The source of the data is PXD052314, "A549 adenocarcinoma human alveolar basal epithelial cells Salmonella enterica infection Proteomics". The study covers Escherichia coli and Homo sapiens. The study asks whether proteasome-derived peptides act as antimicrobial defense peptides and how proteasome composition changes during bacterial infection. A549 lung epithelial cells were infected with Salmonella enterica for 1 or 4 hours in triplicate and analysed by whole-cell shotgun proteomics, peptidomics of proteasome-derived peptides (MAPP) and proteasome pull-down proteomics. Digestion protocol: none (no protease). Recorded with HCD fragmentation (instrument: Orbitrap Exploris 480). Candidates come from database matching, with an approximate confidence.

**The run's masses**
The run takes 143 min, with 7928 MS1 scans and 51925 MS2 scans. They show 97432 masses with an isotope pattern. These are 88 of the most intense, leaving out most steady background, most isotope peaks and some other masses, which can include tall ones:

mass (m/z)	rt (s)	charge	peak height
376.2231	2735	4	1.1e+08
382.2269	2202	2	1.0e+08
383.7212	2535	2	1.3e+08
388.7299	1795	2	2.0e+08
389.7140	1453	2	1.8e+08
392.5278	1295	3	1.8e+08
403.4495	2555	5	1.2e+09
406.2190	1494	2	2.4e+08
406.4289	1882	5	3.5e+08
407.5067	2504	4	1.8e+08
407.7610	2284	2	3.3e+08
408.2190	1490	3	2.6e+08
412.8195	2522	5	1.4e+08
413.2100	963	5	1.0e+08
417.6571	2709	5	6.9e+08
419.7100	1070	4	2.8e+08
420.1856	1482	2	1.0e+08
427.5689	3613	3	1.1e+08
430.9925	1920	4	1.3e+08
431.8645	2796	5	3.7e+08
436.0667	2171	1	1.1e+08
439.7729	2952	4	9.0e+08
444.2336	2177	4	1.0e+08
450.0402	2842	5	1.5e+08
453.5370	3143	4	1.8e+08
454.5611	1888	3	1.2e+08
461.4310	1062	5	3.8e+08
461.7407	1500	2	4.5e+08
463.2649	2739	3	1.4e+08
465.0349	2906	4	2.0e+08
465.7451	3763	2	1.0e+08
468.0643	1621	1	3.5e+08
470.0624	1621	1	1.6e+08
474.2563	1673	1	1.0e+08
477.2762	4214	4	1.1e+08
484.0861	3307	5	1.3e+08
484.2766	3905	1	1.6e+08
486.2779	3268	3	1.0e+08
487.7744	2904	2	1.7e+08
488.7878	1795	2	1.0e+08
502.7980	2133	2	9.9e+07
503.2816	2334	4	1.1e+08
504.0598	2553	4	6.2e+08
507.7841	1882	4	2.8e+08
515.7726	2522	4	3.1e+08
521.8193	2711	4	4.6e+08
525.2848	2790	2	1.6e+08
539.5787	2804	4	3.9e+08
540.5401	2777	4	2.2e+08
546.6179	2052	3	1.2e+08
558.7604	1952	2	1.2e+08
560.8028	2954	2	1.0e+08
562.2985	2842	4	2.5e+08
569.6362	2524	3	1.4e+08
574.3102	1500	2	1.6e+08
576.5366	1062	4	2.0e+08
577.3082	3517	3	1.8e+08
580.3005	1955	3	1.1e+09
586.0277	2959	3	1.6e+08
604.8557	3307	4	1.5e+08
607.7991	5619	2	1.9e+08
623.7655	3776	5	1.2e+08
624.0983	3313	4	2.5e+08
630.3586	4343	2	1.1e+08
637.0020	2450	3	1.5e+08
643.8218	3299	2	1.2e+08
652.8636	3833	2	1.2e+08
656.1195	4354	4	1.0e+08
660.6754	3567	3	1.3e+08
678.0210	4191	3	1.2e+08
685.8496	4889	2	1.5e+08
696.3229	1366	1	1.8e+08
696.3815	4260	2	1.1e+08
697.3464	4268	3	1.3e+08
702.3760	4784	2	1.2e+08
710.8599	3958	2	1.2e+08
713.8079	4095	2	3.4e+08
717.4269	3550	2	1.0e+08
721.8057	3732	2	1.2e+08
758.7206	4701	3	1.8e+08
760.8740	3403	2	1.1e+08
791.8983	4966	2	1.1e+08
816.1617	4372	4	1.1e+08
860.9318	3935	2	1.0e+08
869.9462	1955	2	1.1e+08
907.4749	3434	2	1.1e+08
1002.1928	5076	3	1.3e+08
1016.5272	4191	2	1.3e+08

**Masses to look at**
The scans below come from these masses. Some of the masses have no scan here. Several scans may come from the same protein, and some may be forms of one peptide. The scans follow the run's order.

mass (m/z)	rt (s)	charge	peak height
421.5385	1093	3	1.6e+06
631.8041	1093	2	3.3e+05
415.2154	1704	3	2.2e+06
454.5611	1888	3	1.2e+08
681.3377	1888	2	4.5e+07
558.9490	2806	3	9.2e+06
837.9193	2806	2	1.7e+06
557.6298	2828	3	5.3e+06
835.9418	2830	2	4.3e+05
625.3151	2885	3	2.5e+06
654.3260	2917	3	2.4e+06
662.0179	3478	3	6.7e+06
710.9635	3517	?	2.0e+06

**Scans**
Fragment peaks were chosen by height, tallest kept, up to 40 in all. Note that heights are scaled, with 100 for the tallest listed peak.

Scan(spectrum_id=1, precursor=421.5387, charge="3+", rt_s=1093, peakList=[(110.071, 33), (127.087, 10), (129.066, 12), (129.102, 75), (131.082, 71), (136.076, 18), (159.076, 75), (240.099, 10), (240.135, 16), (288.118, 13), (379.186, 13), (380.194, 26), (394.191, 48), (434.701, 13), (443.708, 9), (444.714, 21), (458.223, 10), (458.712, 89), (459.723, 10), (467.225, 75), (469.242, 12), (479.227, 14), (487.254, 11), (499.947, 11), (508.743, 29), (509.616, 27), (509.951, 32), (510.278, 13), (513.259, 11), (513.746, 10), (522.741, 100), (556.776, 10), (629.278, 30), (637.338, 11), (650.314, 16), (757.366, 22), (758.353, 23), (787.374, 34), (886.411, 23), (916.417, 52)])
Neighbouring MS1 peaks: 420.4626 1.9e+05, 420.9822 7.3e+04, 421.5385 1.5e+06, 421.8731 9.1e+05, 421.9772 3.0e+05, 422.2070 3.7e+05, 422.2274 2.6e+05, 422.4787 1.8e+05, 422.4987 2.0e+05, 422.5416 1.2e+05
Putative peptide: SAEKAYHEQLS (almost certain, 99%)
Source protein: Tubulin alpha-1B chain (TUBA1B, P68363) (or a close relative)
Annotation: 110.07 -> imm H, 131.08 -> a2, 136.08 -> imm Y, 159.08 -> b2, 288.12 -> b3, 394.19 -> b7^2, 458.22 -> y4-H2O, 458.71 -> b8^2, 469.24 -> b5-H2O, 487.25 -> b5, 522.74 -> b9^2, 650.31 -> b6, 758.35 -> y6-H2O, 787.37 -> b7, 916.42 -> b8

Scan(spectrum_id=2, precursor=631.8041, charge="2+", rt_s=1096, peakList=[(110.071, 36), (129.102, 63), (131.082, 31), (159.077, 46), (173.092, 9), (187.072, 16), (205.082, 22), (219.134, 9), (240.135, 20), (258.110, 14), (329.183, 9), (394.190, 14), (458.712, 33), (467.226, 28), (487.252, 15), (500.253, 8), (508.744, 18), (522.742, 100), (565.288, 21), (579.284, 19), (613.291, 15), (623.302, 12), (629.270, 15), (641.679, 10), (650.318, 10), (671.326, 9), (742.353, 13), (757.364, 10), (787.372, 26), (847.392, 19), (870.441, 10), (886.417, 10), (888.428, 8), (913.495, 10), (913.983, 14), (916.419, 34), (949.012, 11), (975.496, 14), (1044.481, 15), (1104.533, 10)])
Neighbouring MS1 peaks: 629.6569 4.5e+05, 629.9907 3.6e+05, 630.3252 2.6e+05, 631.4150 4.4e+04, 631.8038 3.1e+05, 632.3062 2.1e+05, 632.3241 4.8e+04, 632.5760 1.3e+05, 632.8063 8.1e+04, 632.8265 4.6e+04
Same neutral mass as scan 1, in a different charge state and at about the same time. The peaks in common include that scan's b2, b5, b6, b7, b7^2, b8, b8^2 and b9^2.
Putative peptide: SAEKAYHEQLS (almost certain, 99%)
Source protein: Tubulin alpha-1B chain (TUBA1B, P68363) (or a close relative)
Annotation: 110.07 -> imm H, 131.08 -> a2, 159.08 -> b2, 219.13 -> y2, 258.11 -> EQ internal, 329.18 -> y3-H2O, 394.19 -> b7^2, 458.71 -> b8^2, 487.25 -> b5, 522.74 -> b9^2, 579.28 -> b10^2, 613.29 -> y5, 650.32 -> b6, 787.37 -> b7, 847.39 -> y7, 888.43 -> a8, 916.42 -> b8, 975.50 -> y8, 1044.48 -> b9, 1104.53 -> y9

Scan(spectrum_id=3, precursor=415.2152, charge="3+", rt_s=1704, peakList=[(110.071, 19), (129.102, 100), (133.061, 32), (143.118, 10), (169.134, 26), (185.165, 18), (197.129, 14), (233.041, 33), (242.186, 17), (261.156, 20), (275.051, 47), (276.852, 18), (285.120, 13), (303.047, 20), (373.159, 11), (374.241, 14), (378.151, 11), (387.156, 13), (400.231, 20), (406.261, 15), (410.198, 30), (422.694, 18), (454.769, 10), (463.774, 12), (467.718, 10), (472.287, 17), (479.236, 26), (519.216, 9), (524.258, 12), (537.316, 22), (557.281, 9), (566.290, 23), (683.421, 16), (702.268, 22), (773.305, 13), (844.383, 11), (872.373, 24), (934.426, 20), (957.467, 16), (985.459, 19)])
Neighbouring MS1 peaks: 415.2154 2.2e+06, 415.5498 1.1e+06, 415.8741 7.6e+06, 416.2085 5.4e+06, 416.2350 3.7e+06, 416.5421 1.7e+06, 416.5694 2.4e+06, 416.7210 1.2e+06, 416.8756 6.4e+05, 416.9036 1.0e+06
Putative peptide: PVISAEKAYHE (highly likely, 90%)
Source protein: Tubulin alpha-1B chain (TUBA1B, P68363) (or a close relative)
Annotation: 110.07 -> imm H, 169.13 -> a2, 197.13 -> b2, 285.12 -> y2, 467.72 -> y8^2, 519.22 -> y4, 524.26 -> y9^2, 934.43 -> y8

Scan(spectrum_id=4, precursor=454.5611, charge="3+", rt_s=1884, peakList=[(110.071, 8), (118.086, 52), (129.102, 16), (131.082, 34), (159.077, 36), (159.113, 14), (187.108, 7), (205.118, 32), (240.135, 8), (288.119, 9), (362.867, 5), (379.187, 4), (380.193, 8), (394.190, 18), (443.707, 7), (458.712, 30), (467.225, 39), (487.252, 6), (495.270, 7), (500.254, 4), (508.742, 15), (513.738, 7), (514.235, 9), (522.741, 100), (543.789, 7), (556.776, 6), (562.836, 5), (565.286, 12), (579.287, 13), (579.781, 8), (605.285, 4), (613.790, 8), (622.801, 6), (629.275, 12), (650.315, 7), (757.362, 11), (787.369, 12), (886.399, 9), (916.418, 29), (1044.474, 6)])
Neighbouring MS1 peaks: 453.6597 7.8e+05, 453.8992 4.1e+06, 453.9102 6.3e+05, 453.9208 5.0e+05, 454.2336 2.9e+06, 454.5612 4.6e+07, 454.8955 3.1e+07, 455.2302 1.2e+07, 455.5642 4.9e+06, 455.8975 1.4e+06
Compared with scan 1, the neutral mass is about 99.07 Da heavier. Shared peaks include that scan's b3, b5, b6, b7, b7^2, b8, b8^2 and b9^2.
Putative peptide: SAEKAYHEQLSV (almost certain, 99%)
Source protein: Tubulin alpha-1B chain (TUBA1B, P68363) (or a close relative)
Annotation: 110.07 -> imm H, 118.09 -> y1, 131.08 -> a2, 159.08 -> b2, 187.11 -> y2-H2O, 205.12 -> y2, 288.12 -> b3, 394.19 -> b7^2, 458.71 -> b8^2, 487.25 -> b5, 513.74 -> b9-H2O^2, 514.24 -> b9-H2O^2 iso1, 522.74 -> b9^2, 579.29 -> b10^2, 613.79 -> b11-H2O^2, 622.80 -> b11^2, 650.32 -> b6, 787.37 -> b7, 916.42 -> b8, 1044.47 -> b9

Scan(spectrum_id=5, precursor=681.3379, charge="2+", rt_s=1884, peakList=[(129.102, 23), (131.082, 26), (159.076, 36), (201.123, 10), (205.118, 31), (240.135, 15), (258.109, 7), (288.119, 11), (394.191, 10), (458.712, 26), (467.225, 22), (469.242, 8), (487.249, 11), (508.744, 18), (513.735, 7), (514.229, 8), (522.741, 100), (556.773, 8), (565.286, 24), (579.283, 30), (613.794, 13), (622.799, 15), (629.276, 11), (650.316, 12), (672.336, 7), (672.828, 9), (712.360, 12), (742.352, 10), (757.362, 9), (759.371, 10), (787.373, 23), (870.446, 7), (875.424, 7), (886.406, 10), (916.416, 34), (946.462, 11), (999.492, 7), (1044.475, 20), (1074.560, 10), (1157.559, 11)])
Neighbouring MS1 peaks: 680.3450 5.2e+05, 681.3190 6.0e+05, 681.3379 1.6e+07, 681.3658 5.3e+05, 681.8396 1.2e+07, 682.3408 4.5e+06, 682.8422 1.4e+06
Same neutral mass as scan 4, in a different charge state and at about the same time. The peaks in common include scan 4's b7^2, b8, b8^2, b9, b9^2, b10^2, b11^2 and y2.
Putative peptide: SAEKAYHEQLSV (almost certain, 99%)
Source protein: Tubulin alpha-1B chain (TUBA1B, P68363) (or a close relative)
Annotation: 131.08 -> a2, 159.08 -> b2, 201.12 -> LS internal, 205.12 -> y2, 258.11 -> EQ internal, 288.12 -> b3, 394.19 -> b7^2, 458.71 -> b8^2, 469.24 -> b5-H2O, 487.25 -> b5, 513.74 -> b9-H2O^2, 514.23 -> b9-NH3^2, 522.74 -> b9^2, 579.28 -> b10^2, 613.79 -> b11-H2O^2, 622.80 -> b11^2, 650.32 -> b6, 672.34 -> p-H2O^2, 672.83 -> p-NH3^2, 712.36 -> y6, 787.37 -> b7, 875.42 -> y7, 916.42 -> b8, 946.46 -> y8, 1044.48 -> b9, 1074.56 -> y9, 1157.56 -> b10

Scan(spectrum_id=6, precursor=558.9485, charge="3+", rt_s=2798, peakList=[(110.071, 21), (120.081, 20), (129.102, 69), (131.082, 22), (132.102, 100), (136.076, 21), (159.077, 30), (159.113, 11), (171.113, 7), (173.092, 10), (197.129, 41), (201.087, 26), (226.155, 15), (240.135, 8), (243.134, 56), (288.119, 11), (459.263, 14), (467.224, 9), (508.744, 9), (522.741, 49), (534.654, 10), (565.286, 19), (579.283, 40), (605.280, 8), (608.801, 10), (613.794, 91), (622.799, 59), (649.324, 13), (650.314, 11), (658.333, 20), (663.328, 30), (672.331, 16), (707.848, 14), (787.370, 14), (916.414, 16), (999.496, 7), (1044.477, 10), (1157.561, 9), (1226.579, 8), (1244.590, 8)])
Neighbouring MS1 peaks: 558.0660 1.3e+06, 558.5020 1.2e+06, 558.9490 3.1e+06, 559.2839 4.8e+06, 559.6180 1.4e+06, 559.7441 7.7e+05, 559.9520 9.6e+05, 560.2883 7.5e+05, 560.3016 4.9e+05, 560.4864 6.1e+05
Against scan 4, this peptide measures about 313.16 Da heavier. The peaks in common include that scan's b3, b6, b7, b8, b9, b9^2, b10^2 and b11^2.
Putative peptide: SAEKAYHEQLSVAEI (almost certain, 99%)
Source protein: Tubulin alpha-1B chain (TUBA1B, P68363) (or a close relative)
Annotation: 110.07 -> imm H, 131.08 -> a2, 132.10 -> y1, 136.08 -> imm Y, 159.08 -> b2, 171.11 -> VA internal, 173.09 -> AE-CO internal, 201.09 -> AE internal, 243.13 -> y2-H2O, 288.12 -> b3, 522.74 -> b9^2, 579.28 -> b10^2, 613.79 -> b11-H2O^2, 622.80 -> b11^2, 650.31 -> b6, 663.33 -> b12-H2O^2, 672.33 -> b12^2, 707.85 -> b13^2, 787.37 -> b7, 916.41 -> b8, 1044.48 -> b9, 1157.56 -> b10, 1226.58 -> b11-H2O, 1244.59 -> b11

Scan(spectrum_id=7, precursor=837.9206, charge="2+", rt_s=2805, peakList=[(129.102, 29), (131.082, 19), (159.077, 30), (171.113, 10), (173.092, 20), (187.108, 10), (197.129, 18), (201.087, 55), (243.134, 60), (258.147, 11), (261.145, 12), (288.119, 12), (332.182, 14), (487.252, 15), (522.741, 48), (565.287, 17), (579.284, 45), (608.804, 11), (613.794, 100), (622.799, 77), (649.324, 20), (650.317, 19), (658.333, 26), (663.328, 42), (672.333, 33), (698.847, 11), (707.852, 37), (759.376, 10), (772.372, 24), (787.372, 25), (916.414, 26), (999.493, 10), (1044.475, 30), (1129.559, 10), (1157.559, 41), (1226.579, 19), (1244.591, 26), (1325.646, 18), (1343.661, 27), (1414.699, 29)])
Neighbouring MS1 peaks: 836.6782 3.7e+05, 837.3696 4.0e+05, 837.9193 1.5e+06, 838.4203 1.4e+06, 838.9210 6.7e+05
The same neutral mass as scan 6, in a different charge state and at about the same time. The peaks in common include that scan's b9, b9^2, b10, b10^2, b11, b11^2, b12^2 and b13^2.
Putative peptide: SAEKAYHEQLSVAEI (almost certain, 99%)
Source protein: Tubulin alpha-1B chain (TUBA1B, P68363) (or a close relative)
Annotation: 131.08 -> a2, 159.08 -> b2, 171.11 -> VA internal, 173.09 -> AE-CO internal, 187.11 -> SV internal, 201.09 -> AE internal, 243.13 -> y2-H2O, 258.15 -> EK internal, 261.15 -> y2, 288.12 -> b3, 332.18 -> y3, 487.25 -> b5, 522.74 -> b9^2, 579.28 -> b10^2, 613.79 -> b11-H2O^2, 622.80 -> b11^2, 650.32 -> b6, 663.33 -> b12-H2O^2, 672.33 -> b12^2, 698.85 -> b13-H2O^2, 707.85 -> b13^2, 759.38 -> a7, 772.37 -> b14^2, 787.37 -> b7, 916.41 -> b8, 1044.48 -> b9, 1129.56 -> a10, 1157.56 -> b10, 1226.58 -> b11-H2O, 1244.59 -> b11, 1325.65 -> b12-H2O, 1343.66 -> b12, 1414.70 -> b13

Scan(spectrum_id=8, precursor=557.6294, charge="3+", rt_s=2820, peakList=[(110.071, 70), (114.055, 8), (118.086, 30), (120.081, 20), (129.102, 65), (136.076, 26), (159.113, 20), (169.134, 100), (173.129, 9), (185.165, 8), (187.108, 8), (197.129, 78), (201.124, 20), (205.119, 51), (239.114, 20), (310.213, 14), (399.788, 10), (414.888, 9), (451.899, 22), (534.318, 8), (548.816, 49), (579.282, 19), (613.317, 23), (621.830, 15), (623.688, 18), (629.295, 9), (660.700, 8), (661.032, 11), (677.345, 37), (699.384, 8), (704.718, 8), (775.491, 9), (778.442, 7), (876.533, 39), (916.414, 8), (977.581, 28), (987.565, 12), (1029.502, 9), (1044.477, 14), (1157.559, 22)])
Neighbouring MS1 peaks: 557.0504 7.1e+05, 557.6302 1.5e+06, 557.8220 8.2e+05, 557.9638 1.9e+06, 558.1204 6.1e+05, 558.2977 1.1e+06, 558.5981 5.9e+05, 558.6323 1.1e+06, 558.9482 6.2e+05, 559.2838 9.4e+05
Relative to scan 4, this peptide measures about 309.20 Da heavier. The peaks in common include that scan's y1 and y2. Moved by the same mass, divided by the ion's charge: scan 4's b8^2 to 613.32 (b11^2 here), b9^2 to 677.35 (b12^2 here).
Putative peptide: PVISAEKAYHEQLSV (highly likely, 90%)
Source protein: Tubulin alpha-1B chain (TUBA1B, P68363) (or a close relative)
Annotation: 110.07 -> imm H, 118.09 -> y1, 136.08 -> imm Y, 169.13 -> a2, 173.13 -> IS-CO internal, 187.11 -> y2-H2O, 197.13 -> b2, 201.12 -> IS internal, 205.12 -> y2, 310.21 -> b3, 613.32 -> b11^2, 677.35 -> b12^2, 778.44 -> b8-H2O

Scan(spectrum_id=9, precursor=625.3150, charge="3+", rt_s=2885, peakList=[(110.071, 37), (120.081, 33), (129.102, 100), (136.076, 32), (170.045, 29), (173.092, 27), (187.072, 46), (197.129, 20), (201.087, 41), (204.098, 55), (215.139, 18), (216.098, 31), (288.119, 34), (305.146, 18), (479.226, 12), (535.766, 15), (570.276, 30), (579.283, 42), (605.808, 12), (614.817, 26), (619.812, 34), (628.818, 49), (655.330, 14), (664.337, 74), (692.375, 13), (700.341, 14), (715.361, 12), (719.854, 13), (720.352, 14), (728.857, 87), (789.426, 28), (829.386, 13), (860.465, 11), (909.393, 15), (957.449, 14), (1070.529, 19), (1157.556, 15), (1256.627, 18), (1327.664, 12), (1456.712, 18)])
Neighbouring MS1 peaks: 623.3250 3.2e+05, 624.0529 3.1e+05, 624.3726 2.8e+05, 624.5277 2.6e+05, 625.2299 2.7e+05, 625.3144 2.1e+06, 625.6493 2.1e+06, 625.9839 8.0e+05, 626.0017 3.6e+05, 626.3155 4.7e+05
Putative peptide: AEKAYHEQLSVAEITNA (almost certain, 99%)
Source protein: Tubulin alpha-1B chain (TUBA1B, P68363) (or a close relative)
Annotation: 110.07 -> imm H, 136.08 -> imm Y, 173.09 -> a2, 187.07 -> y2-NH3, 197.13 -> IT-H2O internal, 201.09 -> b2, 204.10 -> y2, 215.14 -> IT internal, 216.10 -> TN internal, 288.12 -> y3-NH3, 305.15 -> y3, 479.23 -> b8^2, 535.77 -> b9^2, 570.28 -> b10-H2O^2, 579.28 -> b10^2, 619.81 -> b11-H2O^2, 628.82 -> b11^2, 655.33 -> b12-H2O^2, 664.34 -> b12^2, 700.34 -> b6, 719.85 -> b13-H2O^2, 720.35 -> b13-H2O^2 iso1, 728.86 -> b13^2, 829.39 -> b7, 957.45 -> b8, 1070.53 -> b9, 1157.56 -> b10, 1256.63 -> b11, 1327.66 -> b12, 1456.71 -> b13

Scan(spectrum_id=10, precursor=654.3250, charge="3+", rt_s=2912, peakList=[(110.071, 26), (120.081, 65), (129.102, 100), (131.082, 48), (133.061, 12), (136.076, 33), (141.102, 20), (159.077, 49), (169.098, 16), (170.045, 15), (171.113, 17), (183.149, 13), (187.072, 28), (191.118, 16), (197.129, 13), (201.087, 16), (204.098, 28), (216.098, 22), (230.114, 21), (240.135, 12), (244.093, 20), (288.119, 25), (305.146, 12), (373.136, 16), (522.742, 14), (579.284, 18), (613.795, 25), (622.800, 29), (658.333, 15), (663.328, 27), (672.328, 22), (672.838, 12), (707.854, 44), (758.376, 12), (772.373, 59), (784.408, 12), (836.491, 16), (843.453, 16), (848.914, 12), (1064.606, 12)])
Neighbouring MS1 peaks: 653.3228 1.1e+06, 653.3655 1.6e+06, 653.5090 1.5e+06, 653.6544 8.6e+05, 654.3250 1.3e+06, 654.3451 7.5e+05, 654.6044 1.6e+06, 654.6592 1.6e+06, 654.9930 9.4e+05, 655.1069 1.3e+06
Against scan 9, this peptide measures about 87.03 Da heavier. The peaks in common include scan 9's y2 and y3. Shifted by that mass, divided by the ion's charge: scan 9's b2 to 288.12 (b3 here), b8^2 to 522.74 (b9^2 here), b9^2 to 579.28 (b10^2 here), b10^2 to 622.80 (b11^2 here), b11^2 to 672.33 (b12^2 here).
Putative peptide: SAEKAYHEQLSVAEITNA (almost certain, 99%)
Source protein: Tubulin alpha-1B chain (TUBA1B, P68363) (or a close relative)
Annotation: 110.07 -> imm H, 131.08 -> a2, 136.08 -> imm Y, 159.08 -> b2, 171.11 -> VA internal, 187.07 -> y2-NH3, 201.09 -> AE internal, 204.10 -> y2, 216.10 -> TN internal, 288.12 -> b3, 305.15 -> y3, 522.74 -> b9^2, 579.28 -> b10^2, 613.80 -> b11-H2O^2, 622.80 -> b11^2, 663.33 -> b12-H2O^2, 672.33 -> b12^2, 707.85 -> b13^2, 772.37 -> b14^2

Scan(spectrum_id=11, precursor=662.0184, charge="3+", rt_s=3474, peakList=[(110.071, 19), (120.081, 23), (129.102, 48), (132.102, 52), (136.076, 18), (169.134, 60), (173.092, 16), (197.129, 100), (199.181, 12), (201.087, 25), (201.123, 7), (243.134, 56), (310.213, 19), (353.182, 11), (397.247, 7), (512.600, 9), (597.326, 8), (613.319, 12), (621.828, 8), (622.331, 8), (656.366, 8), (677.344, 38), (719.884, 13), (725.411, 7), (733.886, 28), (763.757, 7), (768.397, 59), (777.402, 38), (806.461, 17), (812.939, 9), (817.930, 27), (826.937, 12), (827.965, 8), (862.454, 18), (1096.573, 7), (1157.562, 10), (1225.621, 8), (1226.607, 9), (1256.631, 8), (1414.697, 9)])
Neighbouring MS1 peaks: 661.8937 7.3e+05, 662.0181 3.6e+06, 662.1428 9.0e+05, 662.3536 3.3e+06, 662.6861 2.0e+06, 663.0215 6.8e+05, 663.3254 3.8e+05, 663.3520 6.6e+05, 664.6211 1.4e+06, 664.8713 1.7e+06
Against scan 7, this peptide measures about 309.21 Da heavier. Shifted by that mass, divided by the ion's charge: scan 7's b3 to 597.33 (b6 here), b7 to 1096.57 (b10 here), b8 to 1225.62 (b11 here), b9^2 to 677.34 (b12^2 here), b10^2 to 733.89 (b13^2 here).
Putative peptide: PVISAEKAYHEQLSVAEI (almost certain, 99%)
Source protein: Tubulin alpha-1B chain (TUBA1B, P68363) (or a close relative)
Annotation: 110.07 -> imm H, 132.10 -> y1, 136.08 -> imm Y, 169.13 -> a2, 173.09 -> AE-CO internal, 197.13 -> b2, 201.09 -> AE internal, 201.12 -> IS internal, 243.13 -> y2-H2O, 310.21 -> b3, 397.25 -> b4, 597.33 -> b6, 613.32 -> b11^2, 677.34 -> b12^2, 733.89 -> b13^2, 768.40 -> b14-H2O^2, 777.40 -> b14^2, 817.93 -> b15-H2O^2, 826.94 -> b15^2, 862.45 -> b16^2, 1096.57 -> b10, 1225.62 -> b11

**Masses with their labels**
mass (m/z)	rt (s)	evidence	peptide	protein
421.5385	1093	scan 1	SAEKAYHEQLS	TUBA1B (or a close relative)
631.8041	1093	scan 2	SAEKAYHEQLS	TUBA1B (or a close relative)
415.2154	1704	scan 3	PVISAEKAYHE	TUBA1B (or a close relative)
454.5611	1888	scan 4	SAEKAYHEQLSV	TUBA1B (or a close relative)
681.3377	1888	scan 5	SAEKAYHEQLSV	TUBA1B (or a close relative)
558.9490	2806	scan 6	SAEKAYHEQLSVAEI	TUBA1B (or a close relative)
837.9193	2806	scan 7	SAEKAYHEQLSVAEI	TUBA1B (or a close relative)
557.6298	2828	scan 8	PVISAEKAYHEQLSV	TUBA1B (or a close relative)
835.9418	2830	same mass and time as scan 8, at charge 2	PVISAEKAYHEQLSV	TUBA1B (or a close relative)
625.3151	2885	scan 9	AEKAYHEQLSVAEITNA	TUBA1B (or a close relative)
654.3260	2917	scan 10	SAEKAYHEQLSVAEITNA	TUBA1B (or a close relative)
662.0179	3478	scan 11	PVISAEKAYHEQLSVAEI	TUBA1B (or a close relative)
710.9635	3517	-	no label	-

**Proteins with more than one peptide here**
- Scans 1, 2, 3, 4, 5, 6, 7, 8, 9, 10 and 11: 8 peptides of Tubulin alpha-1B chain (TUBA1B, P68363). These scans cover residues 274-294 of its 451 residues. Each could also come from a close relative.